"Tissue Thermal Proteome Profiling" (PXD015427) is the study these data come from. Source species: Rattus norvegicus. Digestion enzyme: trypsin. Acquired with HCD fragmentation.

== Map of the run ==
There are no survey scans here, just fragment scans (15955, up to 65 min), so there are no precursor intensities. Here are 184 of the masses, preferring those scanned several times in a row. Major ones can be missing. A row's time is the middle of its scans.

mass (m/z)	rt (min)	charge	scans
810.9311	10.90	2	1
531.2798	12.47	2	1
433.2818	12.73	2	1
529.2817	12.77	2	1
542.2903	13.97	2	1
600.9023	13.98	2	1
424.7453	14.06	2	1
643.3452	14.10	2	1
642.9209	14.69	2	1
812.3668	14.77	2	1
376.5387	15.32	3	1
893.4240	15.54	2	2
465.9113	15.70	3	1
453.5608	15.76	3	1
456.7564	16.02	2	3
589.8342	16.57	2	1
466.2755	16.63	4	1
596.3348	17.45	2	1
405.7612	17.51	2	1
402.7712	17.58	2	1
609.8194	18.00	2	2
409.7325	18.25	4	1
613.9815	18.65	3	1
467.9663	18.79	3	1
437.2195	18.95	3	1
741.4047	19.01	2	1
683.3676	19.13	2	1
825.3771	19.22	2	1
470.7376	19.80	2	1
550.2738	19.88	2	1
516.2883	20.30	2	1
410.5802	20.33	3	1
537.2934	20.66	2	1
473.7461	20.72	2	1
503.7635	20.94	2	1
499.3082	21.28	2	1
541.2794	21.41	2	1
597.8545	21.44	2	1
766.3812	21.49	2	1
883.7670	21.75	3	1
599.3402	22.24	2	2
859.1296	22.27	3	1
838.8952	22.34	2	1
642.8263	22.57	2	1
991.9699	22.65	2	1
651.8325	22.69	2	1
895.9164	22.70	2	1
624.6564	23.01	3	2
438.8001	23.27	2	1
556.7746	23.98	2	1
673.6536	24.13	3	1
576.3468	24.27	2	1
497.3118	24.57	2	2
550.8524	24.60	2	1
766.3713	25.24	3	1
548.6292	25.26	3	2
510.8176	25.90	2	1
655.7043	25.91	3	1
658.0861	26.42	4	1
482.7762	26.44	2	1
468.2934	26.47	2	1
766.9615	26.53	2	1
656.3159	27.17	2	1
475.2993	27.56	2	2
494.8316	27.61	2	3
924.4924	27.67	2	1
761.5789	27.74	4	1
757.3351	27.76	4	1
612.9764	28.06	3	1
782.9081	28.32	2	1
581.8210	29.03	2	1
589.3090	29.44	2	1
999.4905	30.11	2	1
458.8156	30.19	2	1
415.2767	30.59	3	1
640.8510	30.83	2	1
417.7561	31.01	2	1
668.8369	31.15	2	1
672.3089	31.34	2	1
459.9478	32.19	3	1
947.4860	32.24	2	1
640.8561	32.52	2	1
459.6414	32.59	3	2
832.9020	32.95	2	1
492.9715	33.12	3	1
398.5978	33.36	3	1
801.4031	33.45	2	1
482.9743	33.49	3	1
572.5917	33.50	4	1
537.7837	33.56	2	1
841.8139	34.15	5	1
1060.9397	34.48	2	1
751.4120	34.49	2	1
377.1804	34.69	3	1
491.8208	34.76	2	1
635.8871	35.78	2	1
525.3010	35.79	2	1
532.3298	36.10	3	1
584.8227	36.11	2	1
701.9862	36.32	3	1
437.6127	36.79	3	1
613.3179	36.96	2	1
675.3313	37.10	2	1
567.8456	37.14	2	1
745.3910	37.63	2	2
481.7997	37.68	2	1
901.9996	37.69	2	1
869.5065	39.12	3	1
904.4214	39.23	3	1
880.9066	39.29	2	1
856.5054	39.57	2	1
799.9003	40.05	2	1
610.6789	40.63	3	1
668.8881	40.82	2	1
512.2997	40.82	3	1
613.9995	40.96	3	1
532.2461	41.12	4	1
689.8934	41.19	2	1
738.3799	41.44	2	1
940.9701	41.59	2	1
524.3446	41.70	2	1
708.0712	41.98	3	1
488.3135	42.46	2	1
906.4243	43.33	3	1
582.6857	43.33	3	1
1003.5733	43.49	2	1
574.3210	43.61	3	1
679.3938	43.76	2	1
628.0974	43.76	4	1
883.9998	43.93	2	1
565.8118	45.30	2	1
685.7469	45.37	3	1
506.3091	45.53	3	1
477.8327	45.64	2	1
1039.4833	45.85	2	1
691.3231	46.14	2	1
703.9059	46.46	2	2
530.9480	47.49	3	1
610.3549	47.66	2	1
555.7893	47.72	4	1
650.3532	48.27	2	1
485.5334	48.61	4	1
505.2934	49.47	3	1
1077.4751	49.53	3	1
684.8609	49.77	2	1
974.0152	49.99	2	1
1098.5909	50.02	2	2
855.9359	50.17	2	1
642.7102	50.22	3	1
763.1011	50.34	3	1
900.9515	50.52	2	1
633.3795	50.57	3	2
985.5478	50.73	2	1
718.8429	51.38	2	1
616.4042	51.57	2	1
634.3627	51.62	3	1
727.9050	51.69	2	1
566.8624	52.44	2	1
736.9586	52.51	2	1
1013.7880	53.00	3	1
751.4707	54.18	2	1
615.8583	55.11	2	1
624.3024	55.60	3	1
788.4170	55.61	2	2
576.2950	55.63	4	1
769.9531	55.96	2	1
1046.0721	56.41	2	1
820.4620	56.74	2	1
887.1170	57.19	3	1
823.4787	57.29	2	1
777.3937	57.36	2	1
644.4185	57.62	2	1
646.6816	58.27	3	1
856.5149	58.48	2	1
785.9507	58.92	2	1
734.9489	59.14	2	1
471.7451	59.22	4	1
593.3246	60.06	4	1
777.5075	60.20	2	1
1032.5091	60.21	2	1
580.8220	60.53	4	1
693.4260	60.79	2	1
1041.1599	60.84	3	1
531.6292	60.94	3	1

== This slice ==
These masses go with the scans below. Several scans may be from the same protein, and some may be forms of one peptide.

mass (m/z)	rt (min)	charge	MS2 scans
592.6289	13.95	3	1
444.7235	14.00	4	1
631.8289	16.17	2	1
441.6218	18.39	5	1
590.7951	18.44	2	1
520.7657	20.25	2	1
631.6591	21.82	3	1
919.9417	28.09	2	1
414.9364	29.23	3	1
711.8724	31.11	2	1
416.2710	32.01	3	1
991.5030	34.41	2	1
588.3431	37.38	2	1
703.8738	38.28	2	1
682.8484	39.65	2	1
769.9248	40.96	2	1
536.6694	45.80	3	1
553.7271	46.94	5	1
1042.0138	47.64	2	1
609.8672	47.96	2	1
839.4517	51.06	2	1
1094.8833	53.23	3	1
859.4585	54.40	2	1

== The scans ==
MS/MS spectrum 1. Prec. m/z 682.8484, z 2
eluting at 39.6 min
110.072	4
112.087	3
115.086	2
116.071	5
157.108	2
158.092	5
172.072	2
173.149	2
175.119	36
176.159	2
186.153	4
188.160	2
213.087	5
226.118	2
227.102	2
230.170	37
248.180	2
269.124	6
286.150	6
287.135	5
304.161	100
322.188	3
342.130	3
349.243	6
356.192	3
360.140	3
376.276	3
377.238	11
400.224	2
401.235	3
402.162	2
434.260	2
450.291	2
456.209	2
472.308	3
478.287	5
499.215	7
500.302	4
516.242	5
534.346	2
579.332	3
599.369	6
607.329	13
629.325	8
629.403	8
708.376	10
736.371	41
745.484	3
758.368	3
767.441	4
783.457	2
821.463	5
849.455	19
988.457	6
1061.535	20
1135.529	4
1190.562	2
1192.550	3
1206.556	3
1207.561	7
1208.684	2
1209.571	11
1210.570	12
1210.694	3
ID: [TMT6plex]-FTEELPDER (99%)
Protein: KH homology domain-containing protein 4 (Khdc4, A6J698)
Peak identities: y1 (175.119), y2 (304.161), y4 (516.242), y5 (629.325), y6 (758.368), y8 (988.457), b1 (377.238), b2 (478.287), b3 (607.329), b4 (736.371), b5 (849.455), b7 (1061.535), y1-H2O (157.108), y1-NH3 (158.092), y2-H2O (286.150), y2-NH3 (287.135), y3-NH3 (402.162), y4-NH3 (499.215), a1 (349.243), a2 (450.291), a3 (579.332), a4 (708.376), a5 (821.463), int. PD (213.087), int. PDE (342.130), int. TEE (360.140), Imm-R-NH3 (112.087), intact tag (230.170)

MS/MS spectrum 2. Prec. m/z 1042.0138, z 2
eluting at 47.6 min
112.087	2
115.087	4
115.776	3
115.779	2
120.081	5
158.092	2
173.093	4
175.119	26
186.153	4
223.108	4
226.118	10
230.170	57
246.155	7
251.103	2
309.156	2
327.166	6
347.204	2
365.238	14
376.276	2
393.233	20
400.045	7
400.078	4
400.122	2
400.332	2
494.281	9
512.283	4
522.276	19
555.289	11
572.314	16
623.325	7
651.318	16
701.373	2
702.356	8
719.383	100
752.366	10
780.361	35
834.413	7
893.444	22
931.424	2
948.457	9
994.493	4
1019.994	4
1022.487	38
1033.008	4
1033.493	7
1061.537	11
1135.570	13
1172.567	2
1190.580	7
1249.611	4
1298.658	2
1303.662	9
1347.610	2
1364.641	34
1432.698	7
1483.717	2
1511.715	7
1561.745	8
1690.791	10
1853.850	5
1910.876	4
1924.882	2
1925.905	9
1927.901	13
ID: [TMT6plex]-YEEELEINDFPQTAR (99%)
Protein: Probable ATP-dependent RNA helicase DDX46 (Ddx46, Q62780)
Peak identities: y1 (175.119), y2 (246.155), y3 (347.204), y5 (572.314), y6 (719.383), y7 (834.413), y8 (948.457), y9 (1061.537), y10 (1190.580), y11 (1303.662), y12 (1432.698), y13 (1561.745), y14 (1690.791), b1 (393.233), b2 (522.276), b3 (651.318), b4 (780.361), b5 (893.444), b6 (1022.487), b7 (1135.570), b8 (1249.611), b9 (1364.641), b10 (1511.715), y1-NH3 (158.092), y5-NH3 (555.289), y6-H2O (701.373), y6-NH3 (702.356), y8-NH3 (931.424), y10-H2O (1172.567), b9-NH3 (1347.610), a1 (365.238), a2 (494.281), a3 (623.325), a4 (752.366), a6 (994.493), a10 (1483.717), p-H2O++ (1033.008), p-NH3++ (1033.493), int. TA (173.093), int. PQ (226.118), int. PQT-H2O (309.156), int. PQT (327.166), Imm-R-NH3 (112.087), Imm-F (120.081), intact tag (230.170)

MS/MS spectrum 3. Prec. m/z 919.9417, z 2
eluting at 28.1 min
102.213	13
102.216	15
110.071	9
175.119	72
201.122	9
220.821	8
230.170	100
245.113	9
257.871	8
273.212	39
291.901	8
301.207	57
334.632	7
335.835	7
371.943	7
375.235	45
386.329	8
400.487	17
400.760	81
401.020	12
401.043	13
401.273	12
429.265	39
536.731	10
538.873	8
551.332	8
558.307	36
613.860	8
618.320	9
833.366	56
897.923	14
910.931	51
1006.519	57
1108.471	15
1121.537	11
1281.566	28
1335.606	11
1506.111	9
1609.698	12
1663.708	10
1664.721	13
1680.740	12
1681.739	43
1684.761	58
ID: [TMT6plex]-AQEC[Carbamidomethyl]DSSTLNESIR (99%)
Protein: Protein YIPF6 (Yipf6, Q4QQU5)
Peak identities: y1 (175.119), y3 (375.235), y5 (618.320), y9 (1006.519), y10 (1121.537), y11 (1281.566), b1 (301.207), b2 (429.265), b3 (558.307), b5 (833.366), b8 (1108.471), b10 (1335.606), a1 (273.212), a2 (401.273), p-H2O++ (910.931), int. SI (201.122), intact tag (230.170)

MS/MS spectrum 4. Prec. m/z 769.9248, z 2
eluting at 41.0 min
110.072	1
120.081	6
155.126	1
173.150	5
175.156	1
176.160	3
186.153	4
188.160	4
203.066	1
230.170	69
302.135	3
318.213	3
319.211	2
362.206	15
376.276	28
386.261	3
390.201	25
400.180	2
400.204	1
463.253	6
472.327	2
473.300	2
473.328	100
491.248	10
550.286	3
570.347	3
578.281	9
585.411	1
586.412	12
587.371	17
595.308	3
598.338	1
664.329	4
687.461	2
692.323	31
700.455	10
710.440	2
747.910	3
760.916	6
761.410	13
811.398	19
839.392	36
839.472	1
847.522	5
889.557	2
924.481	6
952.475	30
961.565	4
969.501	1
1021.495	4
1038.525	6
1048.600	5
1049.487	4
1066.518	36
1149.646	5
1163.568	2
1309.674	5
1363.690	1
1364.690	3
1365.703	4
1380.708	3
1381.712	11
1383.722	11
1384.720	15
ID: [TMT6plex]-C[Carbamidomethyl]TSNFLNPK[TMT6plex] (99%)
Protein: Sortilin (Sort1, O54861)
Peak identities: y1 (376.276), y2 (473.328), y3 (587.371), y4 (700.455), y5 (847.522), y6 (961.565), y7 (1048.600), y8 (1149.646), b1 (390.201), b2 (491.248), b3 (578.281), b4 (692.323), b5 (839.392), b6 (952.475), b7 (1066.518), b8 (1163.568), y3-NH3 (570.347), b7-NH3 (1049.487), a1 (362.206), a2 (463.253), a3 (550.286), a4 (664.329), a5 (811.398), a6 (924.481), a7 (1038.525), p-H2O++ (760.916), p-NH3++ (761.410), Imm-F (120.081), intact tag (230.170)

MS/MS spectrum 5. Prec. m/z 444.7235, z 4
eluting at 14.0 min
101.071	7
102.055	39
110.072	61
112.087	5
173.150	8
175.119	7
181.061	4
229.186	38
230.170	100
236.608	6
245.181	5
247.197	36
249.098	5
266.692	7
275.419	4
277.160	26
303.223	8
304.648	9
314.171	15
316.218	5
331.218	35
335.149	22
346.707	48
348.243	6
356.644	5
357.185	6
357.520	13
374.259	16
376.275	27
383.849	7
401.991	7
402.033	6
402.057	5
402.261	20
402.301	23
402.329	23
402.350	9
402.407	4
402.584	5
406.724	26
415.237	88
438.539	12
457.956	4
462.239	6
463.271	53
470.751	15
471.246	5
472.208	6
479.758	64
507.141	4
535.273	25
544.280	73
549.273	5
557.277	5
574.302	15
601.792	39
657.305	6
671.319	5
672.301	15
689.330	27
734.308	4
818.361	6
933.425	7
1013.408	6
ID: [TMT6plex]-TDQDEEHC[Carbamidomethyl]RK[TMT6plex] (99%)
Protein: Proteasomal ubiquitin receptor ADRM1 (Adrm1, Q9JMB5)
Peak identities: y1 (376.275), y2++ (266.692), y3++ (346.707), y4++ (415.237), y4+++ (277.160), y5++ (479.758), y6++ (544.280), y7++ (601.792), b1 (331.218), b3 (574.302), b4 (689.330), y4-NH3++ (406.724), y5-H2O++ (470.751), y5-NH3++ (471.246), y6-H2O++ (535.273), y8-NH3++ (657.305), b3-NH3 (557.277), b4-H2O (671.319), b4-NH3 (672.301), a1 (303.223), Imm-Q (101.071), Imm-E (102.055), Imm-H (110.072), Imm-R-NH3 (112.087), intact tag (230.170)

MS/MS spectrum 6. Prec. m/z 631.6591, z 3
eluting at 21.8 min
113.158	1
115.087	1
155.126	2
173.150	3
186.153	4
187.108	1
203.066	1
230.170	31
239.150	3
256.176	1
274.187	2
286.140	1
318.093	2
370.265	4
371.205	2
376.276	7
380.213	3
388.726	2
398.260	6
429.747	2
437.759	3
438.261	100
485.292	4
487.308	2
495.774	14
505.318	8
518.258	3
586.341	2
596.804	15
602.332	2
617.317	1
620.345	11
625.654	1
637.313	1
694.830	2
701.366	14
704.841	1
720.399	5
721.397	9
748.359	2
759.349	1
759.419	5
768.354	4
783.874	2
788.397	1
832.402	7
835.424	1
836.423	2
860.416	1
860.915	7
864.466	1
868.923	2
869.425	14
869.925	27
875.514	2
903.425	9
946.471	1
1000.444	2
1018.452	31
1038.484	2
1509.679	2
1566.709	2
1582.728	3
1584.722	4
ID: [TMT6plex]-PASTDSDDVRDEK[TMT6plex] (99%)
Protein: Glucose-6-phosphate 1-dehydrogenase (G6pdx, P05370)
Peak identities: y1 (376.276), y2 (505.318), y3 (620.345), y4++ (388.726), y5 (875.514), y5++ (438.261), y6++ (495.774), y8++ (596.804), y10++ (704.841), y11++ (748.359), y12++ (783.874), b2 (398.260), b3 (485.292), b4 (586.341), b5 (701.366), b6 (788.397), b7 (903.425), b8 (1018.452), b10++ (637.313), b11++ (694.830), b12++ (759.349), y2-H2O (487.308), y3-H2O (602.332), y4-NH3 (759.419), y4-NH3++ (380.213), y5-NH3++ (429.747), b8-H2O (1000.444), a2 (370.265), p-H2O+++ (625.654), int. DS (203.066), int. VR (256.176), int. DSD (318.093), int. DVR (371.205), intact tag (230.170)

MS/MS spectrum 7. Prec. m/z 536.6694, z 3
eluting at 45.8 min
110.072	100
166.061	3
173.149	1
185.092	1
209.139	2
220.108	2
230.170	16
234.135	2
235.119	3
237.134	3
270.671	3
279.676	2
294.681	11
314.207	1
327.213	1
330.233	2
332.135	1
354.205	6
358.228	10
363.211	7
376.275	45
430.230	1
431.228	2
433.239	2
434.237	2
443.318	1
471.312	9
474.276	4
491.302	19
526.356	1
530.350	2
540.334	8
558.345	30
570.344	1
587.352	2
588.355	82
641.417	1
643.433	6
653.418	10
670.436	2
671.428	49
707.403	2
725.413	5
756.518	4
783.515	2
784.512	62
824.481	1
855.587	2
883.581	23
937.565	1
ID: [TMT6plex]-QLSILVHPDK[TMT6plex] (99%)
Protein: DnaJ homolog subfamily C member 8 (Dnajc8, Q642C0)
Peak identities: y1 (376.275), y2 (491.302), y3 (588.355), y3++ (294.681), y4 (725.413), y4++ (363.211), y5 (824.481), y6 (937.565), b1 (358.228), b2 (471.312), b3 (558.345), b4 (671.428), b5 (784.512), b6 (883.581), y2-NH3 (474.276), y3-H2O (570.344), y4-H2O (707.403), y4-H2O++ (354.205), b3-H2O (540.334), b4-H2O (653.418), a1 (330.233), a2 (443.318), a3 (530.350), a4 (643.433), a5 (756.518), a6 (855.587), int. VH-CO (209.139), int. HP (235.119), int. VH (237.134), int. LSI (314.207), Imm-H (110.072), intact tag (230.170)

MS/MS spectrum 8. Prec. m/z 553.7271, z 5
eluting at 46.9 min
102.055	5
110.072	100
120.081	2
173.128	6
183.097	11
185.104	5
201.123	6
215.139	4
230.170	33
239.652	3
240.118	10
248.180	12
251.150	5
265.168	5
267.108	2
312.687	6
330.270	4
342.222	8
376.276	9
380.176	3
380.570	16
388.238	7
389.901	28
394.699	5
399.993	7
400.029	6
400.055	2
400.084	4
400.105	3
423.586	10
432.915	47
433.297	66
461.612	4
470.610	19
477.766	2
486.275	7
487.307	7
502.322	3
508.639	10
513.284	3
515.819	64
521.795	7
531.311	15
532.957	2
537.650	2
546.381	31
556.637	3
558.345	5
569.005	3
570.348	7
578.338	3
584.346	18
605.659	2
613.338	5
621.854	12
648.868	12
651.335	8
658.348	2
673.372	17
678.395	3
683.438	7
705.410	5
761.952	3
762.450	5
ID: [TMT6plex]-SAVADK[TMT6plex]HELLSLASSNHLGK[TMT6plex] (99%)
Protein: Eukaryotic translation initiation factor 3 subunit H (Eif3h, Q6P9U8)
Peak identities: y1 (376.276), y2 (433.297), y3 (546.381), y4 (683.438), y4++ (342.222), y7++ (486.275), y8++ (521.795), y9++ (578.338), y10++ (621.854), y11++ (678.395), b2 (388.238), b3 (487.307), b4 (558.345), b5 (673.372), b6++ (515.819), b7++ (584.346), b7+++ (389.901), b8++ (648.868), b8+++ (432.915), b9++ (705.410), b9+++ (470.610), b10++ (761.952), y7-NH3++ (477.766), y8-NH3++ (513.284), y10-NH3++ (613.338), int. LS-CO (173.128), int. LS (201.123), int. HL (251.150), int. HE (267.108), Imm-E (102.055), Imm-H (110.072), intact tag (230.170), b10++ iso1 (762.450)

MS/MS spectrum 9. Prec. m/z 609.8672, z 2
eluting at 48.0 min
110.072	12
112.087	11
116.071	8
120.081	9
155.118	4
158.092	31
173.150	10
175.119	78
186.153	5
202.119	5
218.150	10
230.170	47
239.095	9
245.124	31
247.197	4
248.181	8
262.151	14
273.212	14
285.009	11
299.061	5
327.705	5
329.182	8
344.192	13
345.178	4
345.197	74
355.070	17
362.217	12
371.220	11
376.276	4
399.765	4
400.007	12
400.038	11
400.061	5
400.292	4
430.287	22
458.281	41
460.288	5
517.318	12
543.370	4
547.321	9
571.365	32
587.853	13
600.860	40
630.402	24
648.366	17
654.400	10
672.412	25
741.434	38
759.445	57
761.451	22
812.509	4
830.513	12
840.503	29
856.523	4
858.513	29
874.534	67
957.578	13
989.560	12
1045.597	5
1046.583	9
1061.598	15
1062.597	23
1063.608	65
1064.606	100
ID: [TMT6plex]-DILTSVVSR (99%)
Protein: Transcriptional adapter 1 (Tada1, Q5BJQ7)
Peak identities: y1 (175.119), y2 (262.151), y4 (460.288), y5 (547.321), y6 (648.366), y7 (761.451), y8 (874.534), b1 (345.197), b2 (458.281), b3 (571.365), b4 (672.412), b5 (759.445), b6 (858.513), b7 (957.578), y1-NH3 (158.092), y2-NH3 (245.124), y3-NH3 (344.192), y8-H2O (856.523), b4-H2O (654.400), b5-H2O (741.434), b6-H2O (840.503), a2 (430.287), a3 (543.370), a6 (830.513), p-H2O++ (600.860), Imm-R-NH3 (112.087), intact tag (230.170)

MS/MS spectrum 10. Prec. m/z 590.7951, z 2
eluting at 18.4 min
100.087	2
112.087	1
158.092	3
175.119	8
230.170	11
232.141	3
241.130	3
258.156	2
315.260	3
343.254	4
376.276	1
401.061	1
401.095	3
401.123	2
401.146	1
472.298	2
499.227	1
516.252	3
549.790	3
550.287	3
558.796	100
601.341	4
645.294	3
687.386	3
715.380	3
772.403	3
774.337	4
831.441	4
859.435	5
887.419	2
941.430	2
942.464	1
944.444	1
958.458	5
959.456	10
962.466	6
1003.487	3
ID: [TMT6plex]-IEENGSM[Oxidation]R (99%)
Protein: Major urinary protein (P02761)
Peak identities: y1 (175.119), b1 (343.254), b2 (472.298), b3 (601.341), b4 (715.380), b5 (772.403), b6 (859.435), y1-NH3 (158.092), y2-CH4SO (258.156), y5-CH4SO (516.252), y6-CH4SO (645.294), y7-CH4SO (774.337), a1 (315.260), a4 (687.386), a6 (831.441), p-CH4SO++ (558.796), Imm-R-NH3 (112.087), intact tag (230.170)

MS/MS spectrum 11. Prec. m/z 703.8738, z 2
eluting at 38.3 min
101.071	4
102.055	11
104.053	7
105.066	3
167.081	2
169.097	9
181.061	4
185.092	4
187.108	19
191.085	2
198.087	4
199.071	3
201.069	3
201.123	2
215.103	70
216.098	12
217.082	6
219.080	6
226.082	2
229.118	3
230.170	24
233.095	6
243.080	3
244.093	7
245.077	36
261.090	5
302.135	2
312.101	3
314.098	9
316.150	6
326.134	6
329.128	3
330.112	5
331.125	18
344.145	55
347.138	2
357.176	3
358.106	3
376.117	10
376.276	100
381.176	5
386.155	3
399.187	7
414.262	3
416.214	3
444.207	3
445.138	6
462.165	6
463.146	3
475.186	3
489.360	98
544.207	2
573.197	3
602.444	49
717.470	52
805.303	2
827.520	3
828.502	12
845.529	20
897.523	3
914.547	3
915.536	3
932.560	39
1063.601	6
ID: VDEMSQDIIK[TMT6plex] (99%)
Protein: Eukaryotic translation initiation factor 3 subunit H (Eif3h, Q6P9U8)
Peak identities: y1 (376.276), y2 (489.360), y3 (602.444), y4 (717.470), y5 (845.529), y6 (932.560), y7 (1063.601), b2 (215.103), b3 (344.145), b4 (475.186), b7 (805.303), y5-H2O (827.520), y5-NH3 (828.502), y5-H2O++ (414.262), y6-H2O (914.547), y6-NH3 (915.536), b3-H2O (326.134), b5-H2O (544.207), a2 (187.108), a3 (316.150), int. MS-CO (191.085), int. SQ-H2O (198.087), int. MS-H2O (201.069), int. DI-CO (201.123), int. SQ (216.098), int. DE-CO (217.082), int. MS (219.080), int. DI (229.118), int. EM-CO (233.095), int. EM-H2O (243.080), int. QD (244.093), int. DE (245.077), int. EM (261.090), int. MSQ-H2O (329.128), int. SQD (331.125), int. MSQ (347.138), int. QDI (357.176), int. DEM-H2O (358.106), int. DEM (376.117), int. SQDI (444.207), int. MSQD (462.165), int. DEMS (463.146), Imm-Q (101.071), Imm-E (102.055), Imm-M (104.053), intact tag (230.170)

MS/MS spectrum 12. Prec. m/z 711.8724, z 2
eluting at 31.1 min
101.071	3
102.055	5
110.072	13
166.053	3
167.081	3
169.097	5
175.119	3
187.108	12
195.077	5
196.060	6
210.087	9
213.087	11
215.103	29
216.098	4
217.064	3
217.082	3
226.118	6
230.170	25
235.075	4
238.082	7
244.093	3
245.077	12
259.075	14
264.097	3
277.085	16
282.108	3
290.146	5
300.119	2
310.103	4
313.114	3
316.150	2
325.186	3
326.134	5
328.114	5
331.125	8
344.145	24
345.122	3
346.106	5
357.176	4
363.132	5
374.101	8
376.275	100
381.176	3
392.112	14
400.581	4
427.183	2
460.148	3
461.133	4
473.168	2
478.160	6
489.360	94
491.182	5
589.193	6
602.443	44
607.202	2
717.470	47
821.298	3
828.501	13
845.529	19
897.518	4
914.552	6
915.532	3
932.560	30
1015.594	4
Compared with scan 11, this peptide measures about 16.00 Da heavier. Recurring here: that scan's b2, b3, y1, y2, y3, y4, y5 and y6. Shifted by that mass: that scan's b4 to 491.182, b7 to 821.298.
ID: VDEM[Oxidation]SQDIIK[TMT6plex] (99%)
Protein: Eukaryotic translation initiation factor 3 subunit H (Eif3h, Q6P9U8)
Peak identities: y1 (376.275), y2 (489.360), y3 (602.443), y4 (717.470), y5 (845.529), y6 (932.560), b2 (215.103), b3 (344.145), b4 (491.182), b7 (821.298), y5-NH3 (828.501), y6-H2O (914.552), y6-NH3 (915.532), y7-CH4SO (1015.594), b3-H2O (326.134), b4-CH4SO (427.183), b4-H2O (473.168), a2 (187.108), a3 (316.150), int. SQ (216.098), int. M[Oxidation]S-H2O (217.064), int. DE-CO (217.082), int. M[Oxidation]S (235.075), int. QD (244.093), int. DE (245.077), int. EM[Oxidation]-H2O (259.075), int. EM[Oxidation] (277.085), int. SQD-H2O (313.114), int. SQD (331.125), int. M[Oxidation]SQ-H2O (345.122), int. QDI (357.176), int. M[Oxidation]SQ (363.132), int. DEM[Oxidation]-H2O (374.101), int. DEM[Oxidation] (392.112), int. M[Oxidation]SQD (478.160), Imm-Q (101.071), Imm-E (102.055), intact tag (230.170)

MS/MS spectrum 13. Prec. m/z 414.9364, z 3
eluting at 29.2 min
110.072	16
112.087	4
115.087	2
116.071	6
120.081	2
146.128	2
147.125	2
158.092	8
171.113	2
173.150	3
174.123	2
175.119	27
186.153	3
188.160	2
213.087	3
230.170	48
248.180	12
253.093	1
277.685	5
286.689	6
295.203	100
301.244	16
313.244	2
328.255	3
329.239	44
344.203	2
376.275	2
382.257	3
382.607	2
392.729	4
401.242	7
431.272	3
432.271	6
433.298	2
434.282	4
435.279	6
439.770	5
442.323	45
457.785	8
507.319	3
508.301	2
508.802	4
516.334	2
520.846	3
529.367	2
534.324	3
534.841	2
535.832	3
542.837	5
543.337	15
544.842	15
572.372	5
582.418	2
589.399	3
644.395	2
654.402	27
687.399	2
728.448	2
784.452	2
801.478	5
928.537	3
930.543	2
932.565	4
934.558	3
ID: [TMT6plex]-VLPDGK[TMT6plex]R (90%)
Protein: Angio-associated, migratory cell protein (Aamp, G3V7V2)
Peak identities: y1 (175.119), y3 (589.399), y3++ (295.203), y5 (801.478), y5++ (401.242), y6++ (457.785), b1 (329.239), b2 (442.323), b4 (654.402), b6++ (534.841), y1-NH3 (158.092), y3-NH3 (572.372), y3-NH3++ (286.689), y4-NH3 (687.399), y4-NH3++ (344.203), y5-NH3 (784.452), y5-NH3++ (392.729), a1 (301.244), int. PD (213.087), Imm-R-NH3 (112.087), intact tag (230.170)

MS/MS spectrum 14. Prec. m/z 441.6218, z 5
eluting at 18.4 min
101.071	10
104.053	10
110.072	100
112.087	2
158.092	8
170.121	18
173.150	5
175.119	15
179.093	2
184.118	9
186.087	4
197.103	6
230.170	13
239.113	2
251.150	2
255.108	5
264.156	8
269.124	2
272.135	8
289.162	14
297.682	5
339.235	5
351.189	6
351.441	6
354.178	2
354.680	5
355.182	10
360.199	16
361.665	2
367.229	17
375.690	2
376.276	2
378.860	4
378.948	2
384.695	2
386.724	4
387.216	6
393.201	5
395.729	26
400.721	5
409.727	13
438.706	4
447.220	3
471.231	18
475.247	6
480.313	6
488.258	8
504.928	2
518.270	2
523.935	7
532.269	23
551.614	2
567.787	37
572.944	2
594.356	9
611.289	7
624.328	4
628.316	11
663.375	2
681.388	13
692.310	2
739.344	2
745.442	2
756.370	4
ID: [TMT6plex]-HLNSHMNALHQGM[Oxidation]QANR (99%)
Protein: Glucose-6-phosphate 1-dehydrogenase (G6pdx, P05370)
Peak identities: y1 (175.119), y2 (289.162), y3 (360.199), y4 (488.258), y6 (692.310), b1 (367.229), b1++ (184.118), b2 (480.313), b3 (594.356), b3++ (297.682), b4 (681.388), b5++ (409.727), b6++ (475.247), b7++ (532.269), b7+++ (355.182), b8++ (567.787), b8+++ (378.860), b9++ (624.328), b11+++ (504.928), b12+++ (523.935), b13+++ (572.944), y1-NH3 (158.092), y2-NH3 (272.135), y4-NH3 (471.231), y6-CH4SO (628.316), y7-CH4SO (756.370), b4-H2O (663.375), b5-H2O++ (400.721), a1 (339.235), int. NA (186.087), int. LH (251.150), Imm-Q (101.071), Imm-M (104.053), Imm-H (110.072), Imm-R-NH3 (112.087), intact tag (230.170)

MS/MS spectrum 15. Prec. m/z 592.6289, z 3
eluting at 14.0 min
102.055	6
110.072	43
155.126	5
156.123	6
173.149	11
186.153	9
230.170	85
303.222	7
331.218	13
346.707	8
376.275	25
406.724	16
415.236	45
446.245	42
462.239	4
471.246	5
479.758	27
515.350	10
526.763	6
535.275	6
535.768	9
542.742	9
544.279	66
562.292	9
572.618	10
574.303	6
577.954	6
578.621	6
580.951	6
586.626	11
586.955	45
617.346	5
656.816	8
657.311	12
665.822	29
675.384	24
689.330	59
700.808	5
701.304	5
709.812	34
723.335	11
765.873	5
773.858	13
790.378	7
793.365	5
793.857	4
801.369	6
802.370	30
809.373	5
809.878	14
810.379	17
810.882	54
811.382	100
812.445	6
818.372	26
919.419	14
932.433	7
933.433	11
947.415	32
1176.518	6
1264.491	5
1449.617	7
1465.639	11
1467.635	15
Same neutral mass as scan 5, in a different charge state and at about the same time. Recurring here: that scan's b1, b3, b4, y1, y3++, y4++, y5++ and y6++.
ID: [TMT6plex]-TDQDEEHC[Carbamidomethyl]RK[TMT6plex] (99%)
Protein: Proteasomal ubiquitin receptor ADRM1 (Adrm1, Q9JMB5)
Peak identities: y1 (376.275), y3++ (346.707), y4++ (415.236), y5++ (479.758), y6++ (544.279), y8++ (665.822), y9++ (723.335), b1 (331.218), b2 (446.245), b3 (574.303), b4 (689.330), b5 (818.372), b6 (947.415), b7++ (542.742), b9++ (700.808), y2-NH3 (515.350), y3-NH3 (675.384), y4-NH3 (812.445), y4-NH3++ (406.724), y5-NH3++ (471.246), y6-H2O++ (535.275), y6-NH3++ (535.768), y8-H2O++ (656.816), y8-NH3++ (657.311), a1 (303.222), a5 (790.378), a6 (919.419), p-H2O+++ (586.626), p-NH3+++ (586.955), Imm-E (102.055), Imm-H (110.072), intact tag (230.170), b9++ iso1 (701.304)

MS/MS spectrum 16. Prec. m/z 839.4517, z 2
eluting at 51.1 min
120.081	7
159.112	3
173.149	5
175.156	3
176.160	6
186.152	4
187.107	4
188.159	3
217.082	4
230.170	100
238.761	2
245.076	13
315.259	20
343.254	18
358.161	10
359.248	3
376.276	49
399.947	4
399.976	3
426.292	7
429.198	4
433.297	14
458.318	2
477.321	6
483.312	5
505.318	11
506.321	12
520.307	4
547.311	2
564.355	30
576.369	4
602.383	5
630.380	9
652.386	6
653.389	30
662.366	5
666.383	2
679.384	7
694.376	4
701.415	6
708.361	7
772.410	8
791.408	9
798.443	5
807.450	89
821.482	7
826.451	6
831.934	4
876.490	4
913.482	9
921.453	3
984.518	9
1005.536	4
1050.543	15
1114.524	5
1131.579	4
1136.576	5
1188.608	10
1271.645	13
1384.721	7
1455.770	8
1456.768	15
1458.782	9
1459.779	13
ID: [TMT6plex]-LM[Oxidation]GFASFDSTK[TMT6plex] (99%)
Protein: U4/U6.U5 small nuclear ribonucleoprotein 27 kDa protein (Snrnp27, A6IAY9)
Peak identities: y1 (376.276), y2 (477.321), y3 (564.355), y4 (679.384), y5 (826.451), y6 (913.482), y7 (984.518), y8 (1131.579), y9 (1188.608), b1 (343.254), b3 (547.311), b4 (694.376), y1-NH3 (359.248), y10-CH4SO (1271.645), b2-CH4SO (426.292), b3-CH4SO (483.312), b4-CH4SO (630.380), b5-CH4SO (701.415), b8-CH4SO (1050.543), a1 (315.259), a4 (666.383), p-CH4SO++ (807.450), Imm-F (120.081), intact tag (230.170)

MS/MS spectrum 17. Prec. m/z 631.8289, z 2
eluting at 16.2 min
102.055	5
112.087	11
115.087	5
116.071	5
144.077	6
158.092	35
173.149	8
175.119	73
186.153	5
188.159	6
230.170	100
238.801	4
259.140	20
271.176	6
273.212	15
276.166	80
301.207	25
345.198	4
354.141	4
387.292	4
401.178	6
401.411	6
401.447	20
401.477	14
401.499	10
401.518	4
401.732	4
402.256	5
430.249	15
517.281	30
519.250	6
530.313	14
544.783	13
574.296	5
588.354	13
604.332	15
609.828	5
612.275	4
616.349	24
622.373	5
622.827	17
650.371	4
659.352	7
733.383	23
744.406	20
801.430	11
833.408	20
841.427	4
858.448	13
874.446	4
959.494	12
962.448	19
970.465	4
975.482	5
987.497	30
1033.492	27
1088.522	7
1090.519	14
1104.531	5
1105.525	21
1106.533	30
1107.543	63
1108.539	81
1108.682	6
ID: [TMT6plex]-AESVQGGETR (99%)
Protein: E3 ubiquitin-protein ligase RNF14 (Rnf14, A6J3G1)
Peak identities: y1 (175.119), y2 (276.166), y5 (519.250), y8 (833.408), y9 (962.448), b1 (301.207), b2 (430.249), b3 (517.281), b4 (616.349), b5 (744.406), b6 (801.430), b7 (858.448), b8 (987.497), y1-NH3 (158.092), y2-NH3 (259.140), b7-NH3 (841.427), b8-NH3 (970.465), a1 (273.212), a2 (402.256), a4 (588.354), a8 (959.494), p-H2O++ (622.827), Imm-E (102.055), Imm-R-NH3 (112.087), intact tag (230.170)

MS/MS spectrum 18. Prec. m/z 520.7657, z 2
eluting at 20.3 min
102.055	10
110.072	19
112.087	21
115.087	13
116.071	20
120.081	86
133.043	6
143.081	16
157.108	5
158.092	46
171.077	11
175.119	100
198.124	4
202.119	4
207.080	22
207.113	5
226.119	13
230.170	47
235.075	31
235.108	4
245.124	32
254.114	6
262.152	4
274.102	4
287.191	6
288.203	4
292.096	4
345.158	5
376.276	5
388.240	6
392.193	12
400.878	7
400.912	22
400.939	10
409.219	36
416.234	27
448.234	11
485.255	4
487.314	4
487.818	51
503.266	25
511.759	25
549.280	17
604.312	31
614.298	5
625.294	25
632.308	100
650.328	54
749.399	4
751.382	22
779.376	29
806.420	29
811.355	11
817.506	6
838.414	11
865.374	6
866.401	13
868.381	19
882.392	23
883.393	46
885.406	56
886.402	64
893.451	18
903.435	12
ID: [TMT6plex]-GESEFSR (99%)
Protein: DNA repair protein SWI5 homolog (Swi5, A0A8L2QIG3)
Peak identities: y1 (175.119), y2 (262.152), y3 (409.219), y5 (625.294), b1 (287.191), b2 (416.234), b3 (503.266), b4 (632.308), b5 (779.376), b6 (866.401), y1-H2O (157.108), y1-NH3 (158.092), y2-NH3 (245.124), y3-NH3 (392.193), b3-H2O (485.255), b4-H2O (614.298), a2 (388.240), a4 (604.312), a5 (751.382), a6 (838.414), p-H2O++ (511.759), int. FS-CO (207.113), int. FS (235.108), Imm-E (102.055), Imm-R-NH3 (112.087), Imm-F (120.081), intact tag (230.170)

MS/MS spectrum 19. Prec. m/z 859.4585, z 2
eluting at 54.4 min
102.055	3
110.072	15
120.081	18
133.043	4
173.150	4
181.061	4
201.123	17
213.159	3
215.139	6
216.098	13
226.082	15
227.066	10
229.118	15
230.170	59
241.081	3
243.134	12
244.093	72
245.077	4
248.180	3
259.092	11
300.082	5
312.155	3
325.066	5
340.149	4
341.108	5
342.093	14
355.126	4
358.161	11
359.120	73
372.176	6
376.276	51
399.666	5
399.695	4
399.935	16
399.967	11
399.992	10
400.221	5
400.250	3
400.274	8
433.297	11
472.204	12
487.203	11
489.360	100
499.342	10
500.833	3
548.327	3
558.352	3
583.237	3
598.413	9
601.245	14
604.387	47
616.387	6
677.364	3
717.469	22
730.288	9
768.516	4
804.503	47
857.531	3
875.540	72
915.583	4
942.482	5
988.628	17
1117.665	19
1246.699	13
ID: NEDLEEIASIDLK[TMT6plex] (99%)
Protein: Immunoglobulin-binding protein 1 (Igbp1, O08836)
Peak identities: y1 (376.276), y2 (489.360), y3 (604.387), y4 (717.469), y5 (804.503), y6 (875.540), y7 (988.628), y8 (1117.665), y9 (1246.699), b2 (244.093), b3 (359.120), b4 (472.204), b5 (601.245), b6 (730.288), y6-H2O (857.531), b2-H2O (226.082), b2-NH3 (227.066), b3-H2O (341.108), b3-NH3 (342.093), b5-H2O (583.237), a2 (216.098), int. SI (201.123), int. LE-CO (215.139), int. DL (229.118), int. EE-H2O (241.081), int. LE (243.134), int. ED (245.077), int. EE (259.092), int. EDL-H2O (340.149), int. EDL (358.161), int. LEE (372.176), int. EDLE (487.203), Imm-E (102.055), intact tag (230.170)

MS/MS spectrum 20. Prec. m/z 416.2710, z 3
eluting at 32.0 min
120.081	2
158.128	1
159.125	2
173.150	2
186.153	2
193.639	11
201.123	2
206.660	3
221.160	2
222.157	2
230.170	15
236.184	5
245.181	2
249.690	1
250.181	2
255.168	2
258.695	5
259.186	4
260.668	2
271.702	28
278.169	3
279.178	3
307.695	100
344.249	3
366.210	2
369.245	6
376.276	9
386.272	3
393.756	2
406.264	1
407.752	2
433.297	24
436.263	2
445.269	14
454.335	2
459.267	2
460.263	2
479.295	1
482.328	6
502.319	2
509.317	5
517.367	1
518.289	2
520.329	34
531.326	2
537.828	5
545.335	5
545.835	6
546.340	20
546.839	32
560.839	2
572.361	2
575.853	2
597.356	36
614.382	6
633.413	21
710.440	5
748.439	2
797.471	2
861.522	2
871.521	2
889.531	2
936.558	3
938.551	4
ID: [TMT6plex]-RLDISGK[TMT6plex] (90%)
Protein: tRNA-dihydrouridine(47) synthase [NAD(P)(+)]-like (Dus3l, Q3KRC5)
Peak identities: y1 (376.276), y2 (433.297), y3 (520.329), y3++ (260.668), y4 (633.413), y5 (748.439), y6 (861.522), b1 (386.272), b1++ (193.639), b2++ (250.181), b3 (614.382), b3++ (307.695), b5++ (407.752), b6 (871.521), b6++ (436.263), y3-H2O (502.319), y5-NH3++ (366.210), b2-NH3 (482.328), b3-NH3 (597.356), b4-NH3 (710.440), b5-NH3 (797.471), int. IS (201.123), intact tag (230.170)

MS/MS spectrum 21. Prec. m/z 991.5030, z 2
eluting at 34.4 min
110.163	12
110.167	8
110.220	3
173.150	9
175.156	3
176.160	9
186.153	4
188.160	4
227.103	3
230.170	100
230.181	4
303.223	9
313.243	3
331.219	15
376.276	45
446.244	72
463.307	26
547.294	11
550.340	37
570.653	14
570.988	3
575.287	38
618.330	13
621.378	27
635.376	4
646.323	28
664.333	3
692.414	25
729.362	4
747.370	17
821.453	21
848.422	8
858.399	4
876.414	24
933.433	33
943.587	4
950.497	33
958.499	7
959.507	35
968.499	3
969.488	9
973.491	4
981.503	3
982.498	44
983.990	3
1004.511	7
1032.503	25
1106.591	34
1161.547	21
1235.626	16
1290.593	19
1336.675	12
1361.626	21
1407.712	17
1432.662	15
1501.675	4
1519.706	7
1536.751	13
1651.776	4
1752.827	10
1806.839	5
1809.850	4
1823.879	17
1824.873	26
ID: [TMT6plex]-TDEATEGVEEAASSK[TMT6plex] (99%)
Protein: Nucleolar RNA helicase 2 (Ddx21, Q3B8Q1)
Peak identities: y1 (376.276), y2 (463.307), y3 (550.340), y4 (621.378), y5 (692.414), y6 (821.453), y7 (950.497), y9 (1106.591), y10 (1235.626), y11 (1336.675), y12 (1407.712), y13 (1536.751), y14 (1651.776), b1 (331.219), b2 (446.244), b3 (575.287), b4 (646.323), b5 (747.370), b6 (876.414), b7 (933.433), b8 (1032.503), b9 (1161.547), b10 (1290.593), b11 (1361.626), b12 (1432.662), b13 (1519.706), b5-H2O (729.362), b6-H2O (858.399), b13-H2O (1501.675), a1 (303.223), a3 (547.294), a4 (618.330), a6 (848.422), a8 (1004.511), p-H2O++ (982.498), intact tag (230.170)

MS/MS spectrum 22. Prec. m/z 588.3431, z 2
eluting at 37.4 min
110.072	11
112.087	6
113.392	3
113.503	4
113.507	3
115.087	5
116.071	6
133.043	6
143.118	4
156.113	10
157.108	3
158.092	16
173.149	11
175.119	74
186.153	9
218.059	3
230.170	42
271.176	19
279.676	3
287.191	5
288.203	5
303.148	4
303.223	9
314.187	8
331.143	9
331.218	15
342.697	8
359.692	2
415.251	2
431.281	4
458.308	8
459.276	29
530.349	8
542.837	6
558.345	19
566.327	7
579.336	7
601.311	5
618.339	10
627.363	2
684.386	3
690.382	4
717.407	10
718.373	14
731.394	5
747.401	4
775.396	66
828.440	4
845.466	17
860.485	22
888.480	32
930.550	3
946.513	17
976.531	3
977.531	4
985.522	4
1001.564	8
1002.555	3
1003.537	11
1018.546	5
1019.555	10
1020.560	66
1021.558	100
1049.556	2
ID: [TMT6plex]-TQVC[Carbamidomethyl]GILR (99%)
Protein: Glucose-6-phosphate 1-dehydrogenase (G6pdx, P05370)
Peak identities: y1 (175.119), y2 (288.203), y4 (458.308), y5 (618.339), y6 (717.407), y7 (845.466), b1 (331.218), b2 (459.276), b3 (558.345), b4 (718.373), b5 (775.396), b6 (888.480), b7 (1001.564), y1-H2O (157.108), y1-NH3 (158.092), y2-NH3 (271.176), y5-NH3 (601.311), y7-NH3 (828.440), a1 (303.223), a2 (431.281), a3 (530.349), a4 (690.382), a5 (747.401), a6 (860.485), p-H2O++ (579.336), int. C[Carbamidomethyl]G (218.059), int. C[Carbamidomethyl]GI (331.143), Imm-R-NH3 (112.087), Imm-C(cam) (133.043), intact tag (230.170)

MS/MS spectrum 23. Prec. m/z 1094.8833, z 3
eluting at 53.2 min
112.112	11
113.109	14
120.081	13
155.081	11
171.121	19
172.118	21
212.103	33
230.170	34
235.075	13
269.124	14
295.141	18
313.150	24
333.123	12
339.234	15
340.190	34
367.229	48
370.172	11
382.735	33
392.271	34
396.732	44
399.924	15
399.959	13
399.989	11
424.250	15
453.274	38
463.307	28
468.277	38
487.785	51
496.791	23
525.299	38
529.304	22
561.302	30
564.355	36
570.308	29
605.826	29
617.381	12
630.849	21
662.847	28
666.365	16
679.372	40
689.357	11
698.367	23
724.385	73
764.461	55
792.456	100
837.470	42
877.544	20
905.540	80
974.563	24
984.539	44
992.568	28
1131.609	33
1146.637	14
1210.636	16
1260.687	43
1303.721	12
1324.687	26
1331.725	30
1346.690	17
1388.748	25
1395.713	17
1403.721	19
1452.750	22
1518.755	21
ID: not identified

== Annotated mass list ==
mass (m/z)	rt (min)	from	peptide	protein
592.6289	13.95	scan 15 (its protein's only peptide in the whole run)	[TMT6plex]-TDQDEEHC[Carbamidomethyl]RK[TMT6plex]	Adrm1 (rests on one peptide)
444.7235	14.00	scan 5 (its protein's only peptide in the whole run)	[TMT6plex]-TDQDEEHC[Carbamidomethyl]RK[TMT6plex]	Adrm1 (rests on one peptide)
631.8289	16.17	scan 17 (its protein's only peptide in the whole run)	[TMT6plex]-AESVQGGETR	Rnf14 (rests on one peptide)
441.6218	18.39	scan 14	[TMT6plex]-HLNSHMNALHQGM[Oxidation]QANR	G6pdx
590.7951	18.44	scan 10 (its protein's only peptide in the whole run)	[TMT6plex]-IEENGSM[Oxidation]R	Major urinary protein (P02761) (rests on one peptide)
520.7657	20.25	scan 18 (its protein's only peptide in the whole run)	[TMT6plex]-GESEFSR	Swi5 (rests on one peptide)
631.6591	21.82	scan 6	[TMT6plex]-PASTDSDDVRDEK[TMT6plex]	G6pdx
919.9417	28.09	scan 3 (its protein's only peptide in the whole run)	[TMT6plex]-AQEC[Carbamidomethyl]DSSTLNESIR	Yipf6 (rests on one peptide)
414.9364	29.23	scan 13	[TMT6plex]-VLPDGK[TMT6plex]R	Aamp
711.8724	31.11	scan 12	VDEM[Oxidation]SQDIIK[TMT6plex]	Eif3h
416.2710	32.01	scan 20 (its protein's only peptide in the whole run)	[TMT6plex]-RLDISGK[TMT6plex]	Dus3l (rests on one peptide)
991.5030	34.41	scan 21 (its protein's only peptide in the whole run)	[TMT6plex]-TDEATEGVEEAASSK[TMT6plex]	Ddx21 (rests on one peptide)
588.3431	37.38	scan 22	[TMT6plex]-TQVC[Carbamidomethyl]GILR	G6pdx
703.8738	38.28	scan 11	VDEMSQDIIK[TMT6plex]	Eif3h
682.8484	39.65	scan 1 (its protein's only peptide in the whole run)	[TMT6plex]-FTEELPDER	Khdc4 (rests on one peptide)
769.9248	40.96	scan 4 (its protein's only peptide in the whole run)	[TMT6plex]-C[Carbamidomethyl]TSNFLNPK[TMT6plex]	Sort1 (rests on one peptide)
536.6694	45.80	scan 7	[TMT6plex]-QLSILVHPDK[TMT6plex]	Dnajc8
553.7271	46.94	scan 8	[TMT6plex]-SAVADK[TMT6plex]HELLSLASSNHLGK[TMT6plex]	Eif3h
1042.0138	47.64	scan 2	[TMT6plex]-YEEELEINDFPQTAR	Ddx46
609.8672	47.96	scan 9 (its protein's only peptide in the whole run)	[TMT6plex]-DILTSVVSR	Tada1 (rests on one peptide)
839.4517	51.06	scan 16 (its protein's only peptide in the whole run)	[TMT6plex]-LM[Oxidation]GFASFDSTK[TMT6plex]	Snrnp27 (rests on one peptide)
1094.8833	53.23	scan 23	unlabelled	-
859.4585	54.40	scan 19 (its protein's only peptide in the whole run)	NEDLEEIASIDLK[TMT6plex]	Igbp1 (rests on one peptide)

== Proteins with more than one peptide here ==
- Scans 6, 14 and 22: 3 peptides of Glucose-6-phosphate 1-dehydrogenase (G6pdx, P05370). These scans cover residues 10-17, 120-136 and 276-288 of its 515 residues.
- Scans 8, 11 and 12: 2 peptides of Eukaryotic translation initiation factor 3 subunit H (Eif3h, Q6P9U8). These scans cover residues 222-241 and 250-259 of its 352 residues.